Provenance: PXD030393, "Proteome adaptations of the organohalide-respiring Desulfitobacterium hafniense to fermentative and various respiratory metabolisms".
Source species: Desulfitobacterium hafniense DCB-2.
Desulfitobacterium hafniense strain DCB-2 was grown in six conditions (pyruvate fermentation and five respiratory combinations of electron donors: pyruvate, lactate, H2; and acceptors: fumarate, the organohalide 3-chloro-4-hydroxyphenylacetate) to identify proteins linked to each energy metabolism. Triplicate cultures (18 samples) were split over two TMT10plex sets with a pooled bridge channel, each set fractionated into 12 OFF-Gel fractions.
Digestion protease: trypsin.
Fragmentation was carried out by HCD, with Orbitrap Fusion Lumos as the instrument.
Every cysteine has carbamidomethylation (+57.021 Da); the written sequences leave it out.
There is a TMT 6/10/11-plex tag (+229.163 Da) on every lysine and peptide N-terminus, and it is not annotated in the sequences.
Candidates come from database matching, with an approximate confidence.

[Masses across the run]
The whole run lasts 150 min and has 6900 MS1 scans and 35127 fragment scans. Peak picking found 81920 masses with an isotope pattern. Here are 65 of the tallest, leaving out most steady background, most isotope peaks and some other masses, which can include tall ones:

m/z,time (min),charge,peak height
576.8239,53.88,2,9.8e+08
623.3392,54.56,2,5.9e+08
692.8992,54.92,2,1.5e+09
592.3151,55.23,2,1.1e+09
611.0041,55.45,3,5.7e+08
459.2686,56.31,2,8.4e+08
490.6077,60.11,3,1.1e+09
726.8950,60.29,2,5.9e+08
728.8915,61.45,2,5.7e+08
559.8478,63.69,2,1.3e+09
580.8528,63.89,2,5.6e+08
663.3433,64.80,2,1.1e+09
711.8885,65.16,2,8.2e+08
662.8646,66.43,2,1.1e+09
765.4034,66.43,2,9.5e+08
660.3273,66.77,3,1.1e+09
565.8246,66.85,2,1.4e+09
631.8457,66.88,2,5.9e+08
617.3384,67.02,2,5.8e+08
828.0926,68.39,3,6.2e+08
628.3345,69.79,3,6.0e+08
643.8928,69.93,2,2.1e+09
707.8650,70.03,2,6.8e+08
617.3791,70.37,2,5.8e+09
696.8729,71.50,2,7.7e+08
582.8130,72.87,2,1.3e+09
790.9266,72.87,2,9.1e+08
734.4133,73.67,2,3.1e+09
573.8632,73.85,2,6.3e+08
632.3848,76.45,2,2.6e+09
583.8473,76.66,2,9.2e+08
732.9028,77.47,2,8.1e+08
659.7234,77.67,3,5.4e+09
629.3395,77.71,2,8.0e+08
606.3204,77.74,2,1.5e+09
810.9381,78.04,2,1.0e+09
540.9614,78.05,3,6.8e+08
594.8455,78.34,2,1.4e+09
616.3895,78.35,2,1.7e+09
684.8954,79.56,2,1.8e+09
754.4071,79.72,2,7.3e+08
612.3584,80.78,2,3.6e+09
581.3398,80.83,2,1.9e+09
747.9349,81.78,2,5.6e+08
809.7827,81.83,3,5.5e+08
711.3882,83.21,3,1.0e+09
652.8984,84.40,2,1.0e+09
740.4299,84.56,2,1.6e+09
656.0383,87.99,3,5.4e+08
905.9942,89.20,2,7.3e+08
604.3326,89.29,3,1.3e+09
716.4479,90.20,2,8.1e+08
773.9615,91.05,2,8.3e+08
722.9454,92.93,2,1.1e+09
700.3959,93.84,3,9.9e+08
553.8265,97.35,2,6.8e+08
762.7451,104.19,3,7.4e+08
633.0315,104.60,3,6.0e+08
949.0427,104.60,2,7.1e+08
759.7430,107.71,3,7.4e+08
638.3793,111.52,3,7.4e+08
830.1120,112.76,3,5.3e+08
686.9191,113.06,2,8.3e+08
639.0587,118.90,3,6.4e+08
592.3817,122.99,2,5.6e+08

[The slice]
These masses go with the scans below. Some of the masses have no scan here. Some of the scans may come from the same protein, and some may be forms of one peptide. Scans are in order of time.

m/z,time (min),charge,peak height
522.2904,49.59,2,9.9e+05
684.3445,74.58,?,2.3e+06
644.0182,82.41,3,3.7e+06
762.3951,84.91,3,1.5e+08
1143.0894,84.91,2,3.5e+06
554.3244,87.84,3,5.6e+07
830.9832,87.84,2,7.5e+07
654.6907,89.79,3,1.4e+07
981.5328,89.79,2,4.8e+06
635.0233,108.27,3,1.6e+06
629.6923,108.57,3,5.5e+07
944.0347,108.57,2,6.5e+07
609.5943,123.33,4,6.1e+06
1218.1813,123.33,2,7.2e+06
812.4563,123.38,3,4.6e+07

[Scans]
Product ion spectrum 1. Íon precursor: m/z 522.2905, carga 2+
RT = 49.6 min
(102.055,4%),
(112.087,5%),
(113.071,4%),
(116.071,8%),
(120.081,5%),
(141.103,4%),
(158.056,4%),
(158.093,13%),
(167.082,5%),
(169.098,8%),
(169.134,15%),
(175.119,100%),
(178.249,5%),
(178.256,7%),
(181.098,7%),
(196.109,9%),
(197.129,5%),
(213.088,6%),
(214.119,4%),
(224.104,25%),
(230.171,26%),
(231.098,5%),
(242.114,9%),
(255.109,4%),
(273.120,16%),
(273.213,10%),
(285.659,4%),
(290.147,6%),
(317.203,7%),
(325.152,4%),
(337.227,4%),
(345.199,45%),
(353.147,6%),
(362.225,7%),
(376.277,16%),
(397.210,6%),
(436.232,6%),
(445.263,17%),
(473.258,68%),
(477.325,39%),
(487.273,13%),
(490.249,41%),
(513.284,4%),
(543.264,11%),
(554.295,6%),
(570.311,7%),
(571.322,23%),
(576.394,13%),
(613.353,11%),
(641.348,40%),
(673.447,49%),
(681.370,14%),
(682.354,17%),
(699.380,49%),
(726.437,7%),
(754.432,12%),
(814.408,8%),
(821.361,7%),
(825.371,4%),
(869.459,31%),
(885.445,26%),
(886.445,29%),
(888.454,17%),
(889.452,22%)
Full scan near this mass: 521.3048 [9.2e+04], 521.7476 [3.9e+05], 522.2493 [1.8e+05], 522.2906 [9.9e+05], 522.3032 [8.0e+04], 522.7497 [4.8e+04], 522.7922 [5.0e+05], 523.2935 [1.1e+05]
Suggested sequence: DQPAIDR (very high, 99%)
From: Enolase 2 (eno2, Q24MW5)
Fragment annotation:
175.12	y1
290.15	y2
571.32	y5
699.38	y6
345.20	b1
473.26	b2
570.31	b3
641.35	b4
754.43	b5
869.46	b6
158.09	y1-NH3
273.12	y2-NH3
554.30	y5-NH3
681.37	y6-H2O
682.35	y6-NH3
317.20	a1
445.26	a2
613.35	a4
726.44	a5
513.28	prec-H2O 2+
141.10	int PA-CO
169.10	int PA
397.21	int PAID
112.09	imm. R-NH3
230.17	cleaved tag

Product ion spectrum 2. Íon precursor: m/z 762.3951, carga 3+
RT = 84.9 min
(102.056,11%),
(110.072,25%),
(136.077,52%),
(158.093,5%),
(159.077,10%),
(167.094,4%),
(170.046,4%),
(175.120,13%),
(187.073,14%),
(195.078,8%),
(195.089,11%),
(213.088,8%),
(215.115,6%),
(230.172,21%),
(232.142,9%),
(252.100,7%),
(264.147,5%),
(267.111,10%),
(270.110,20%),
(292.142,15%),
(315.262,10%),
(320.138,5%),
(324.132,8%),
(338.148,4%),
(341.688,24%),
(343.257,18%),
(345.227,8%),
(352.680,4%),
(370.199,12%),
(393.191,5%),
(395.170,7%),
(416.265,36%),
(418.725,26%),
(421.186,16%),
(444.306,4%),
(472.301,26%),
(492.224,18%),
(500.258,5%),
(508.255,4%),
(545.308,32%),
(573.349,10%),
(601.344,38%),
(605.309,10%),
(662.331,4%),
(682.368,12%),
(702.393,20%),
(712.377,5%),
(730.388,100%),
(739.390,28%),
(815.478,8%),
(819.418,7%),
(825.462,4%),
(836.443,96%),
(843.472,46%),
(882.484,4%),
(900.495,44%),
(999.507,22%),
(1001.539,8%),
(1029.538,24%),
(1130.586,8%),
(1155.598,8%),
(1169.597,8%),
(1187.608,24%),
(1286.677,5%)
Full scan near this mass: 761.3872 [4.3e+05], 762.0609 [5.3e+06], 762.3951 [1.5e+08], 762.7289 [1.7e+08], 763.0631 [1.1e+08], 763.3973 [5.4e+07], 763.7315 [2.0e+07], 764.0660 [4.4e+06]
Suggested sequence: IEEELGETGVYPGHEALGR (very high, 99%)
From: Enolase 2 (eno2, Q24MW5)
Fragment annotation:
175.12	y1
232.14	y2
345.23	y3
416.27	y4
545.31	y5
682.37	y6
341.69	y6 2+
739.39	y7
370.20	y7 2+
836.44	y8
418.73	y8 2+
999.51	y9
500.26	y9 2+
1155.60	y11
343.26	b1
472.30	b2
601.34	b3
730.39	b4
843.47	b5
900.50	b6
1029.54	b7
1130.59	b8
1187.61	b9
1286.68	b10
158.09	y1-NH3
215.12	y2-NH3
819.42	y8-NH3
712.38	b4-H2O
825.46	b5-H2O
882.48	b6-H2O
1169.60	b9-H2O
315.26	a1
444.31	a2
573.35	a3
702.39	a4
815.48	a5
1001.54	a7
159.08	int TG
167.09	int GH-CO
187.07	int GE
195.09	int GH
267.11	int HE
292.14	int PGH
320.14	int HEA-H2O
324.13	int GHE
338.15	int HEA
395.17	int GHEA
421.19	int PGHE
492.22	int PGHEA
605.31	int PGHEAL
102.06	imm. E
110.07	imm. H
136.08	imm. Y
230.17	cleaved tag

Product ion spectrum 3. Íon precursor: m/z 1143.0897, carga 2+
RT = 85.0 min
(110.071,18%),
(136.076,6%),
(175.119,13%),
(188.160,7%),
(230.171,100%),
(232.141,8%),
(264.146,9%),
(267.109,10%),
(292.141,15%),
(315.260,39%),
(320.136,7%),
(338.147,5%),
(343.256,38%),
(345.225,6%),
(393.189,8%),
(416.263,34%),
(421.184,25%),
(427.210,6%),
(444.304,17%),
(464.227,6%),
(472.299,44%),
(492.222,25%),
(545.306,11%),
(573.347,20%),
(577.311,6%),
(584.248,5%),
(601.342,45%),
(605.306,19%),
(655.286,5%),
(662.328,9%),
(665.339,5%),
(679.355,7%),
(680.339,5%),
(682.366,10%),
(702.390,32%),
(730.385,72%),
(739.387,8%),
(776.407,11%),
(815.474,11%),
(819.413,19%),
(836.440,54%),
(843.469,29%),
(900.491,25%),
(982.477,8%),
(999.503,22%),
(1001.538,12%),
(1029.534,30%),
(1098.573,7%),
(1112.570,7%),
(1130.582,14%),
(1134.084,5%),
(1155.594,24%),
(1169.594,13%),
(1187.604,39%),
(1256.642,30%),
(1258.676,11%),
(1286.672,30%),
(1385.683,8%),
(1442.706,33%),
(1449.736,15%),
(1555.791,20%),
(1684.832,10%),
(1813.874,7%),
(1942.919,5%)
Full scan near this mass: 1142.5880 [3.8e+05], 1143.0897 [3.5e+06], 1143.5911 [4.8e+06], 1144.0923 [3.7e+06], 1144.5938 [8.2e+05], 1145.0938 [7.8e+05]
The same neutral mass as scan 2, at another charge and at about the same time. Recurring here: that scan's y3, y4, y5, y6, y7, y8, y9 and y11.
Suggested sequence: IEEELGETGVYPGHEALGR (very high, 99%)
From: Enolase 2 (eno2, Q24MW5)
Fragment annotation:
175.12	y1
232.14	y2
345.23	y3
416.26	y4
545.31	y5
682.37	y6
739.39	y7
836.44	y8
999.50	y9
1098.57	y10
1155.59	y11
1256.64	y12
1385.68	y13
1442.71	y14
1555.79	y15
1684.83	y16
1813.87	y17
1942.92	y18
343.26	b1
472.30	b2
601.34	b3
730.39	b4
843.47	b5
900.49	b6
1029.53	b7
1130.58	b8
1187.60	b9
1286.67	b10
1449.74	b11
665.34	y6-NH3
819.41	y8-NH3
982.48	y9-NH3
1112.57	b8-H2O
1169.59	b9-H2O
315.26	a1
444.30	a2
573.35	a3
702.39	a4
815.47	a5
1001.54	a7
1258.68	a10
1134.08	prec-H2O 2+
267.11	int HE
292.14	int PGH
320.14	int HEA-H2O
338.15	int HEA
421.18	int PGHE
492.22	int PGHEA
605.31	int PGHEAL
110.07	imm. H
136.08	imm. Y
230.17	cleaved tag

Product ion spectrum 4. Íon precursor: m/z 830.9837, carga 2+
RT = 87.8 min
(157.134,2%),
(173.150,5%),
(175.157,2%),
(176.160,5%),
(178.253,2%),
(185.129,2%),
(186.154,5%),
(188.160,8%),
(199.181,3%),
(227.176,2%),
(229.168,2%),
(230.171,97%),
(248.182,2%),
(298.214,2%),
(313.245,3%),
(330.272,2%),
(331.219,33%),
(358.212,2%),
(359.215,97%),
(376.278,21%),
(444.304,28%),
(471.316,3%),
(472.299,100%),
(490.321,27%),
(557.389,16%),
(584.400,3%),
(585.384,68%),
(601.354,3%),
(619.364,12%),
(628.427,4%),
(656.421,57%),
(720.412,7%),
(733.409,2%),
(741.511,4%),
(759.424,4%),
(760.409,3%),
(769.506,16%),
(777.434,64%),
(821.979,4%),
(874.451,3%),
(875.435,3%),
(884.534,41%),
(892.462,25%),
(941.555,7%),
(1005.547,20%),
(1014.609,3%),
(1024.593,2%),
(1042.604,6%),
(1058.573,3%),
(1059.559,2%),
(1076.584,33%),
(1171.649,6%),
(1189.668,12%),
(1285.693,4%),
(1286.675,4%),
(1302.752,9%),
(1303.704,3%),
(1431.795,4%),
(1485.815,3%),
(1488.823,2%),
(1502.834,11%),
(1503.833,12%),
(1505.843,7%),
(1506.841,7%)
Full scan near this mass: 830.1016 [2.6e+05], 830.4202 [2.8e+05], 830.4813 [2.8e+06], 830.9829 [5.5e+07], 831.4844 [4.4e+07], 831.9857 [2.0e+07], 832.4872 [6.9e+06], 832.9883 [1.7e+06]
Suggested sequence: ELIALDGTENK (very high, 99%)
From: Enolase 2 (eno2, Q24MW5)
Fragment annotation:
376.28	y1
490.32	y2
619.36	y3
720.41	y4
777.43	y5
892.46	y6
1005.55	y7
1076.58	y8
1189.67	y9
1302.75	y10
359.22	b1
472.30	b2
585.38	b3
656.42	b4
769.51	b5
884.53	b6
941.56	b7
1042.60	b8
1171.65	b9
1285.69	b10
601.35	y3-H2O
759.42	y5-H2O
760.41	y5-NH3
874.45	y6-H2O
875.44	y6-NH3
1058.57	y8-H2O
1059.56	y8-NH3
1024.59	b8-H2O
331.22	a1
444.30	a2
557.39	a3
628.43	a4
741.51	a5
1014.61	a8
821.98	prec-H2O 2+
157.13	int IA-CO
185.13	int IA
199.18	int LI-CO
227.18	int LI
298.21	int LIA
230.17	cleaved tag

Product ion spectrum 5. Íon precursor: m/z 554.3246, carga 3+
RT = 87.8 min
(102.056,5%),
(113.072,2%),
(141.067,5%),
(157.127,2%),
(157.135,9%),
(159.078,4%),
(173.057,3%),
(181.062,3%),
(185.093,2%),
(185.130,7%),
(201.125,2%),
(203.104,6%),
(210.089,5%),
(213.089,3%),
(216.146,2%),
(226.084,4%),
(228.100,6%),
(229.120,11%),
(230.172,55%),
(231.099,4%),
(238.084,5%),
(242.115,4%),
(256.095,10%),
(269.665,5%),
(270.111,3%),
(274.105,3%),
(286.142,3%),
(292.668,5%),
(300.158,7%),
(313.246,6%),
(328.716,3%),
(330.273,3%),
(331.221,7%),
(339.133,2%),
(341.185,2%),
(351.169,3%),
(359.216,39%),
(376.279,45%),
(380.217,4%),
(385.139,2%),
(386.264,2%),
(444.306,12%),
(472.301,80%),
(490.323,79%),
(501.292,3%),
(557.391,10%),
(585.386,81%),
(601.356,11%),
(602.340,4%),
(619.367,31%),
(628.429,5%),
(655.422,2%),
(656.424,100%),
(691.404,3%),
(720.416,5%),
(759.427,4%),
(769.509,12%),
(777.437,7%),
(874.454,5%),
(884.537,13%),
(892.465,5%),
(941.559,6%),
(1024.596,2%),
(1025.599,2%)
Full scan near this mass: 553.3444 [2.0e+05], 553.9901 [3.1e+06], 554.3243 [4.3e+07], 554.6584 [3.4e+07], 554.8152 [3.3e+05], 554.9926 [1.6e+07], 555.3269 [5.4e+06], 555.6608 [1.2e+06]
The same neutral mass as scan 4, in a different charge state and at about the same time. Shared peaks include scan 4's b6, b7, y1, y2, y3, y4, y5 and y6.
Suggested sequence: ELIALDGTENK (very high, 99%)
From: Enolase 2 (eno2, Q24MW5)
Fragment annotation:
376.28	y1
490.32	y2
619.37	y3
720.42	y4
777.44	y5
892.47	y6
359.22	b1
472.30	b2
585.39	b3
656.42	b4
769.51	b5
884.54	b6
941.56	b7
601.36	y3-H2O
602.34	y3-NH3
759.43	y5-H2O
380.22	y5-H2O 2+
874.45	y6-H2O
1024.60	b8-H2O
331.22	a1
444.31	a2
557.39	a3
628.43	a4
141.07	int GT-H2O
157.14	int IA-CO
159.08	int GT
173.06	int DG
185.13	int IA
201.13	int LD-CO
203.10	int TE-CO
213.09	int TE-H2O
229.12	int LD
231.10	int TE
256.10	int DGT-H2O
274.11	int DGT
286.14	int LDG
300.16	int ALD
102.06	imm. E
230.17	cleaved tag
1025.60	b8-H2O iso1

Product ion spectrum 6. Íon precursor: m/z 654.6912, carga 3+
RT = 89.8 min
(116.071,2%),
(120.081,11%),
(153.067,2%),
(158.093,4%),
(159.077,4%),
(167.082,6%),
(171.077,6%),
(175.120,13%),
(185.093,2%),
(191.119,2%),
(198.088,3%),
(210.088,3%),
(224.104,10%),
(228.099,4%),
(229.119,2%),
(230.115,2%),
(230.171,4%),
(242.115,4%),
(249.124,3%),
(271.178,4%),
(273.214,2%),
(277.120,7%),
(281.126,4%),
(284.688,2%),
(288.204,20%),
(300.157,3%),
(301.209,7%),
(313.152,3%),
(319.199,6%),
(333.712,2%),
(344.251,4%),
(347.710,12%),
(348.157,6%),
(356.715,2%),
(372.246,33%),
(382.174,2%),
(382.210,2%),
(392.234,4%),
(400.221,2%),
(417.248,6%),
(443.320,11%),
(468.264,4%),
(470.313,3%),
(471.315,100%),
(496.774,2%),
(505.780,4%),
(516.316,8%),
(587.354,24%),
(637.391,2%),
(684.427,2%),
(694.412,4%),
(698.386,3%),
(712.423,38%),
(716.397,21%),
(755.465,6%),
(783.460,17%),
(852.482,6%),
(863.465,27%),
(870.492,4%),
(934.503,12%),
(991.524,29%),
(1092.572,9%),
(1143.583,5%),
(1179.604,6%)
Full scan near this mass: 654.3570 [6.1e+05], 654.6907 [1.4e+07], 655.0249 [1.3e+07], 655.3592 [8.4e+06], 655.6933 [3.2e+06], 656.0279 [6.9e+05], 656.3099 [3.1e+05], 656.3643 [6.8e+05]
Suggested sequence: AAVPSGASTGAFEAVELR (very high, 99%)
From: Enolase 2 (eno2, Q24MW5)
Fragment annotation:
175.12	y1
288.20	y2
417.25	y3
516.32	y4
587.35	y5
716.40	y6
863.47	y7
934.50	y8
991.52	y9
1092.57	y10
1179.60	y11
301.21	b1
372.25	b2
471.32	b3
712.42	b6
783.46	b7
870.49	b8
158.09	y1-NH3
271.18	y2-NH3
400.22	y3-NH3
698.39	y6-H2O
637.39	b5-H2O
694.41	b6-H2O
852.48	b8-H2O
273.21	a1
344.25	a2
443.32	a3
684.43	a6
755.47	a7
159.08	int AS
167.08	int PS-H2O
185.09	int PS
224.10	int PSG-H2O
229.12	int VE
230.12	int TGA
242.12	int PSG
249.12	int FE-CO
277.12	int FE
300.16	int EAV
313.15	int PSGA
348.16	int AFE
120.08	imm. F
230.17	cleaved tag

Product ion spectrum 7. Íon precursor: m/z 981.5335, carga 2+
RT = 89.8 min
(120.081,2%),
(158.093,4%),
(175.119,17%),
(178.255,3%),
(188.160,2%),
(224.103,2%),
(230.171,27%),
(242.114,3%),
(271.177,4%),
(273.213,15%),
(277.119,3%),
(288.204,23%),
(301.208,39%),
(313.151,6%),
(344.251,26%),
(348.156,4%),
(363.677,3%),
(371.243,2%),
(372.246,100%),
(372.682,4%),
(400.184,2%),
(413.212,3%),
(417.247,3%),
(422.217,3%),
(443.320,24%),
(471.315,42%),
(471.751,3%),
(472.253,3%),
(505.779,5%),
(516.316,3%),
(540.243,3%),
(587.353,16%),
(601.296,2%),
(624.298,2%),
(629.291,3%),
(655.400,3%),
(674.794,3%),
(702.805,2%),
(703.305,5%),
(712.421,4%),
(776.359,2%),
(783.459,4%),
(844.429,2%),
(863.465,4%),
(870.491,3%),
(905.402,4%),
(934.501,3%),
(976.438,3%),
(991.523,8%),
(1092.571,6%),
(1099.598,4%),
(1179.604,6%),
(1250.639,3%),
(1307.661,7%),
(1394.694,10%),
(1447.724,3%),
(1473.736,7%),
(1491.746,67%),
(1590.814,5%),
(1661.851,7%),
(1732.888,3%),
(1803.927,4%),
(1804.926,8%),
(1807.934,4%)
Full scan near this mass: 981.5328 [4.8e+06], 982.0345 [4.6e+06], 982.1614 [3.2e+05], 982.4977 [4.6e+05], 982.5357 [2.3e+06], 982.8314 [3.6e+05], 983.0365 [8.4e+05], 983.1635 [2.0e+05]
Same neutral mass as scan 6, at another charge and at about the same time. The peaks in common include scan 6's y3, y4, y5, y7, y8, y9, y10 and y11.
Suggested sequence: AAVPSGASTGAFEAVELR (very high, 99%)
From: Enolase 2 (eno2, Q24MW5)
Fragment annotation:
175.12	y1
288.20	y2
417.25	y3
516.32	y4
587.35	y5
863.47	y7
934.50	y8
991.52	y9
1092.57	y10
1179.60	y11
1250.64	y12
1307.66	y13
1394.69	y14
1491.75	y15
1590.81	y16
1661.85	y17
301.21	b1
372.25	b2
471.32	b3
655.40	b5
712.42	b6
783.46	b7
870.49	b8
1099.60	b11
158.09	y1-NH3
271.18	y2-NH3
1473.74	y15-H2O
273.21	a1
344.25	a2
443.32	a3
224.10	int PSG-H2O
242.11	int PSG
277.12	int FE
313.15	int PSGA
348.16	int AFE
400.18	int PSGAS
120.08	imm. F
230.17	cleaved tag

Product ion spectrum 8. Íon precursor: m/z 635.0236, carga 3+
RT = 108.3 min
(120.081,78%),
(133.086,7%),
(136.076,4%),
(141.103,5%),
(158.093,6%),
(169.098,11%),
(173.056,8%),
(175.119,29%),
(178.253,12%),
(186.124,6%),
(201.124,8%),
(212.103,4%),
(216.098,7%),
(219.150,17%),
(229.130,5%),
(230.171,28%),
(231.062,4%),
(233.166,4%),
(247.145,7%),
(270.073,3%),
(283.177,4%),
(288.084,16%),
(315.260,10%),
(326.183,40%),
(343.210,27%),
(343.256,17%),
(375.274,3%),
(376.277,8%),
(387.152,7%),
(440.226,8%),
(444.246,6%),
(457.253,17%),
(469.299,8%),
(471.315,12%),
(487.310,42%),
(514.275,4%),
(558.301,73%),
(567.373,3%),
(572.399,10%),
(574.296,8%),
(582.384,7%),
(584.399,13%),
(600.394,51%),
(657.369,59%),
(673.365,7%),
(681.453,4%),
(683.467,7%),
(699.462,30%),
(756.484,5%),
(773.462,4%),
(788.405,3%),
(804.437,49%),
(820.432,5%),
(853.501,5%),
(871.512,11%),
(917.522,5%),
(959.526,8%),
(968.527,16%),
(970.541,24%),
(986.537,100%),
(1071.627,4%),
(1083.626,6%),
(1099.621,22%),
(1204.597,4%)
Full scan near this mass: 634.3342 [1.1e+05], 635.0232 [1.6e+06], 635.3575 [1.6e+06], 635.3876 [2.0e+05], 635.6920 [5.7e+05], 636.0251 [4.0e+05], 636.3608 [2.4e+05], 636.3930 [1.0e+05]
Suggested sequence: none found

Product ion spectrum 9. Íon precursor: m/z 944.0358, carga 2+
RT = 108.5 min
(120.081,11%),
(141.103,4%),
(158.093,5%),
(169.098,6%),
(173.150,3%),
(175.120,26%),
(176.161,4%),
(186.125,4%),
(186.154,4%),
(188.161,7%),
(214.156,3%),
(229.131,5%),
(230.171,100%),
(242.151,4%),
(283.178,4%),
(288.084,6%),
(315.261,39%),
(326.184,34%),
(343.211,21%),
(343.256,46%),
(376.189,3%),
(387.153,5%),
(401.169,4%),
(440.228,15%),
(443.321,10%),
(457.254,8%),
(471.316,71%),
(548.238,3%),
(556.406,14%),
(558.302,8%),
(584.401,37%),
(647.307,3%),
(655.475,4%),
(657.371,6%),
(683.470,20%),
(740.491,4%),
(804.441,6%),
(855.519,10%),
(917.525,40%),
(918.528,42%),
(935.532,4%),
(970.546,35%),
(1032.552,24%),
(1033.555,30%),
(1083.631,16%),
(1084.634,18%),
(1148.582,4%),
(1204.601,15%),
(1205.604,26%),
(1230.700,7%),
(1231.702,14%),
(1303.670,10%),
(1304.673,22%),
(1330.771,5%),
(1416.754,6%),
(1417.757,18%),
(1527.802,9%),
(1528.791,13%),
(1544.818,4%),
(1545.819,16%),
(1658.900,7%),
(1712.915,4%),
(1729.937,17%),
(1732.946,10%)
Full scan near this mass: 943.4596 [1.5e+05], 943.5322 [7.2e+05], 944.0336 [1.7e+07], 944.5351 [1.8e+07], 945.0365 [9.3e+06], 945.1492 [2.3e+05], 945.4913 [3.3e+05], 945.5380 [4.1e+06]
Suggested sequence: IQLVGDDLFVTNPAR (very high, 99%)
From: Enolase 2 (eno2, Q24MW5)
Fragment annotation:
175.12	y1
343.21	y3
457.25	y4
558.30	y5
657.37	y6
804.44	y7
917.53	y8
1032.55	y9
1204.60	y11
1303.67	y12
1416.75	y13
1544.82	y14
343.26	b1
471.32	b2
584.40	b3
683.47	b4
740.49	b5
855.52	b6
970.55	b7
1083.63	b8
1230.70	b9
158.09	y1-NH3
229.13	y2-NH3
326.18	y3-NH3
440.23	y4-NH3
1527.80	y14-NH3
315.26	a1
443.32	a2
556.41	a3
655.48	a4
141.10	int PA-CO
169.10	int PA
214.16	int QL-CO
242.15	int QL
288.08	int GDD
376.19	int DLF
387.15	int VGDD
401.17	int GDDL
120.08	imm. F
230.17	cleaved tag
918.53	y8 iso1
1033.56	y9 iso1
1084.63	b8 iso1

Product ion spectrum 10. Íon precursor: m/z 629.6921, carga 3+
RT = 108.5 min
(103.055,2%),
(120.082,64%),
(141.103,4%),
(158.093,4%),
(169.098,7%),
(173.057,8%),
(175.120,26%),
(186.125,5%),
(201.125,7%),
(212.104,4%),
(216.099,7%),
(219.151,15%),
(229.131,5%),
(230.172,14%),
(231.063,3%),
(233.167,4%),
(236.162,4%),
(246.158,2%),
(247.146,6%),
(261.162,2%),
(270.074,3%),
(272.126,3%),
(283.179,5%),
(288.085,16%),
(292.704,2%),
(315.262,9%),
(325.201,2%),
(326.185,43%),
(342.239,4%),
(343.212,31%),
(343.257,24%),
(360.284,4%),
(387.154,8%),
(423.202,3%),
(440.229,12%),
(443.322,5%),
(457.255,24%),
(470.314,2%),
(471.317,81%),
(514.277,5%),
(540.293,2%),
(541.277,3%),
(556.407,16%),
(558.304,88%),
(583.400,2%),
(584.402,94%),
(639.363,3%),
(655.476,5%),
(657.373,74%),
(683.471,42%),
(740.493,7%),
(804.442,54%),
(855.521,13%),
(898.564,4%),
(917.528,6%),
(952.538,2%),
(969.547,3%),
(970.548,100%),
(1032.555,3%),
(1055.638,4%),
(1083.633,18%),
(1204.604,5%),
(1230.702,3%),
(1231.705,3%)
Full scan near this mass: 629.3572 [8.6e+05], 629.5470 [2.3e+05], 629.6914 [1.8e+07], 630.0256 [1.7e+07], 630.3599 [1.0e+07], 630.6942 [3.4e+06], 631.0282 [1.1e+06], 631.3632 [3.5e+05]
The same neutral mass as scan 9, at another charge and at about the same time. Recurring here: scan 9's y3, y4, y5, y6, y7, y8, y9 and y11.
Suggested sequence: IQLVGDDLFVTNPAR (very high, 99%)
From: Enolase 2 (eno2, Q24MW5)
Fragment annotation:
175.12	y1
246.16	y2
343.21	y3
457.26	y4
229.13	y4 2+
558.30	y5
657.37	y6
804.44	y7
917.53	y8
1032.56	y9
1204.60	y11
343.26	b1
471.32	b2
584.40	b3
683.47	b4
740.49	b5
855.52	b6
970.55	b7
1083.63	b8
1230.70	b9
158.09	y1-NH3
325.20	y3-H2O
326.19	y3-NH3
440.23	y4-NH3
540.29	y5-H2O
541.28	y5-NH3
639.36	y6-H2O
952.54	b7-H2O
315.26	a1
443.32	a2
556.41	a3
655.48	a4
1055.64	a8
141.10	int PA-CO
169.10	int PA
173.06	int GD
201.13	int VT
212.10	int NP
216.10	int TN
219.15	int FV-CO
231.06	int DD
233.17	int LF-CO
247.15	int FV
261.16	int LF
272.13	int VGD
288.09	int GDD
387.15	int VGDD
120.08	imm. F
230.17	cleaved tag
1231.71	b9 iso1

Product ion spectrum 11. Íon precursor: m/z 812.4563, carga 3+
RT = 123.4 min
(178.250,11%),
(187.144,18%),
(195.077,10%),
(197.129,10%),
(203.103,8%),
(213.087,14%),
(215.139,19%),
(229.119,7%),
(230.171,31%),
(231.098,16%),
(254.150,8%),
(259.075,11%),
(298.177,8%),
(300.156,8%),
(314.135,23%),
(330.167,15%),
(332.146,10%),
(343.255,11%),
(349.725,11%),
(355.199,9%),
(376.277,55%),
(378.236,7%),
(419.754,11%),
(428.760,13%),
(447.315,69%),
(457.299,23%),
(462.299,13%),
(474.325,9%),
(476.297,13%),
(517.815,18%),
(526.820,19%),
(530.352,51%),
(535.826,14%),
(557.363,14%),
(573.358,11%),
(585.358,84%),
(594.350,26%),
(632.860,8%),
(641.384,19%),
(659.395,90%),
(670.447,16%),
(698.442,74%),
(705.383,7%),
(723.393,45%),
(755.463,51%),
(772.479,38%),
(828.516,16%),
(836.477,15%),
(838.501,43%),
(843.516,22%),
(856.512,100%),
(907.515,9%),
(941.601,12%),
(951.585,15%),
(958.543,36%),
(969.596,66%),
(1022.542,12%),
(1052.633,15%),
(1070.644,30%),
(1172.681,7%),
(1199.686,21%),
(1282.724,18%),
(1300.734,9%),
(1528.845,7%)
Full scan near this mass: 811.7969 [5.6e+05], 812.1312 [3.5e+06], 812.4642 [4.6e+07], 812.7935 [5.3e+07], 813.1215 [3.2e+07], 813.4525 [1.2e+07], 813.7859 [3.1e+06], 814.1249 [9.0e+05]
Suggested sequence: LNQIGTLTETLDAIEM[Oxidation]AK (very high, 99%)
From: Enolase 2 (eno2, Q24MW5)
Fragment annotation:
376.28	y1
447.32	y2
594.35	y3
723.39	y4
836.48	y5
907.52	y6
1022.54	y7
343.26	b1
457.30	b2
585.36	b3
698.44	b4
755.46	b5
856.51	b6
969.60	b7
1070.64	b8
1199.69	b9
1300.73	b10
1528.85	b12
530.35	y3-CH4SO
659.40	y4-CH4SO
705.38	y4-H2O
772.48	y5-CH4SO
843.52	y6-CH4SO
958.54	y7-CH4SO
1172.68	y9-CH4SO
838.50	b6-H2O
951.59	b7-H2O
1052.63	b8-H2O
1282.72	b10-H2O
557.36	a3
670.45	a4
828.52	a6
941.60	a7
187.14	int TL-CO
197.13	int TL-H2O
203.10	int TE-CO
213.09	int TE-H2O
215.14	int TL
229.12	int LD
231.10	int TE
300.16	int LDA
314.14	int TET-H2O
330.17	int TLD
332.15	int TET
230.17	cleaved tag

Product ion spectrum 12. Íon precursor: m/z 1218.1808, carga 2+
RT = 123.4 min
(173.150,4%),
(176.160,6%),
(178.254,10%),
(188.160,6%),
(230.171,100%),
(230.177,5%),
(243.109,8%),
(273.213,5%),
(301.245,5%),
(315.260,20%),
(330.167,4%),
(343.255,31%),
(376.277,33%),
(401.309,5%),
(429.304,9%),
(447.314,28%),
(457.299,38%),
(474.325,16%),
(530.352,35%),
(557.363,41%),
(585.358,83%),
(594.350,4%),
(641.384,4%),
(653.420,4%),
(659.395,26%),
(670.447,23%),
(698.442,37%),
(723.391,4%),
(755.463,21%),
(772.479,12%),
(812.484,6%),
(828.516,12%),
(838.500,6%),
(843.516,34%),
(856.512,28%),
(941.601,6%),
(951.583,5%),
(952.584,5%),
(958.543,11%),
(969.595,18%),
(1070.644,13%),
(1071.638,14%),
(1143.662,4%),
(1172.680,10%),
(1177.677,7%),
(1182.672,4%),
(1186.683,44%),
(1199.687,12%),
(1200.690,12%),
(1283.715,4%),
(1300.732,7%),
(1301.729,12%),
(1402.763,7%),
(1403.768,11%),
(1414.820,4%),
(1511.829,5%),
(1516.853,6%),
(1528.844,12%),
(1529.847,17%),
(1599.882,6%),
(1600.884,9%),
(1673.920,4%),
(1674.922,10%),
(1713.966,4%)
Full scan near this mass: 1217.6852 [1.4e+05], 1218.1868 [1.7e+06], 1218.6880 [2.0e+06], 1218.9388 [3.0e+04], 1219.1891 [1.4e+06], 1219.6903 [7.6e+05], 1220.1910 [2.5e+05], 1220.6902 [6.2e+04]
The same neutral mass as scan 11, at another charge and at about the same time. Recurring here: scan 11's b8, b9, b10, b12, y1, y2, y3 and y4.
Suggested sequence: LNQIGTLTETLDAIEM[Oxidation]AK (very high, 99%)
From: Enolase 2 (eno2, Q24MW5)
Fragment annotation:
376.28	y1
447.31	y2
594.35	y3
723.39	y4
343.26	b1
457.30	b2
585.36	b3
698.44	b4
755.46	b5
856.51	b6
969.60	b7
1070.64	b8
1199.69	b9
1300.73	b10
1528.84	b12
1599.88	b13
530.35	y3-CH4SO
659.40	y4-CH4SO
772.48	y5-CH4SO
843.52	y6-CH4SO
958.54	y7-CH4SO
1172.68	y9-CH4SO
1402.76	y11-CH4SO
1673.92	y14-CH4SO
838.50	b6-H2O
951.58	b7-H2O
1283.72	b10-NH3
1511.83	b12-NH3
315.26	a1
429.30	a2
557.36	a3
670.45	a4
828.52	a6
941.60	a7
243.11	int NQ
330.17	int TLD
230.17	cleaved tag
952.58	b7-H2O iso1
1071.64	b8 iso1
1200.69	b9 iso1
1403.77	y11-CH4SO iso1
1529.85	b12 iso1
1600.88	b13 iso1

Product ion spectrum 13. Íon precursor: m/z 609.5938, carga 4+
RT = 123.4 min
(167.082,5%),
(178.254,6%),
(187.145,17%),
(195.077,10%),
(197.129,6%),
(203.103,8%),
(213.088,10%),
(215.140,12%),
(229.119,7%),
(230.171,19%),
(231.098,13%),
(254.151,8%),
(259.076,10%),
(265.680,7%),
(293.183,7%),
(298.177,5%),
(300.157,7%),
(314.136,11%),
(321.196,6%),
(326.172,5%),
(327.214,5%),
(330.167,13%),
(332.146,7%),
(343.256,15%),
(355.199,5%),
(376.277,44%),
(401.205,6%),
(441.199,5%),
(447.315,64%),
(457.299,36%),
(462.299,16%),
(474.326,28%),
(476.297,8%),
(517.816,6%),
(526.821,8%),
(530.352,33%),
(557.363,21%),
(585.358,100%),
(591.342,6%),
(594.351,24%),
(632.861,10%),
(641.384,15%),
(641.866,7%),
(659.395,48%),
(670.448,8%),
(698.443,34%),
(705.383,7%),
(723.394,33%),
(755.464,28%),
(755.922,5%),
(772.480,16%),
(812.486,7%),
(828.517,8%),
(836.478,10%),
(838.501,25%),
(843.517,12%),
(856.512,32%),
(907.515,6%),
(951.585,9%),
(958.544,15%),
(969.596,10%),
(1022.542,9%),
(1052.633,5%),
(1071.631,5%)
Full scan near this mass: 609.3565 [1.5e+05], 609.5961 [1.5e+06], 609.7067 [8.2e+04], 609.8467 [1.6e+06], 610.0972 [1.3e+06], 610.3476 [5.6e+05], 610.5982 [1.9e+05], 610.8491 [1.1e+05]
The same neutral mass as scan 12, at another charge and at about the same time. Shared peaks include scan 12's b4, b5, b6, b7, y1, y2, y3 and y4.
Suggested sequence: LNQIGTLTETLDAIEM[Oxidation]AK (very high, 99%)
From: Enolase 2 (eno2, Q24MW5)
Fragment annotation:
376.28	y1
447.32	y2
594.35	y3
723.39	y4
836.48	y5
907.52	y6
1022.54	y7
343.26	b1
457.30	b2
585.36	b3
698.44	b4
755.46	b5
856.51	b6
969.60	b7
530.35	y3-CH4SO
659.40	y4-CH4SO
705.38	y4-H2O
772.48	y5-CH4SO
843.52	y6-CH4SO
958.54	y7-CH4SO
1071.63	y8-CH4SO
838.50	b6-H2O
951.59	b7-H2O
1052.63	b8-H2O
557.36	a3
670.45	a4
828.52	a6
187.15	int TL-CO
197.13	int TL-H2O
203.10	int TE-CO
213.09	int TE-H2O
215.14	int TL
229.12	int LD
231.10	int TE
300.16	int LDA
314.14	int TET-H2O
330.17	int TLD
332.15	int TET
401.21	int TLDA
230.17	cleaved tag

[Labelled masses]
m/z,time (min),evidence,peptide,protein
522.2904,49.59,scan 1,DQPAIDR,eno2
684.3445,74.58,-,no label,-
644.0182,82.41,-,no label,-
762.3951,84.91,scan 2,IEEELGETGVYPGHEALGR,eno2
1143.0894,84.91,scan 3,IEEELGETGVYPGHEALGR,eno2
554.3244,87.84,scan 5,ELIALDGTENK,eno2
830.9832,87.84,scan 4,ELIALDGTENK,eno2
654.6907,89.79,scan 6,AAVPSGASTGAFEAVELR,eno2
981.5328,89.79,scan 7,AAVPSGASTGAFEAVELR,eno2
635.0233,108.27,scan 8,no label,-
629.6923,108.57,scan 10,IQLVGDDLFVTNPAR,eno2
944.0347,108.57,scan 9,IQLVGDDLFVTNPAR,eno2
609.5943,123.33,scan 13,LNQIGTLTETLDAIEM[Oxidation]AK,eno2
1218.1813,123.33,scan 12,LNQIGTLTETLDAIEM[Oxidation]AK,eno2
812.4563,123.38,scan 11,LNQIGTLTETLDAIEM[Oxidation]AK,eno2

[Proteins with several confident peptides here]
- Scans 1, 2, 3, 4, 5, 6, 7, 9, 10, 11, 12 and 13: 6 peptides of Enolase 2 (eno2, Q24MW5). These scans cover residues 35-52, 86-103, 307-321, 338-355 and 407-425 of its 425 residues.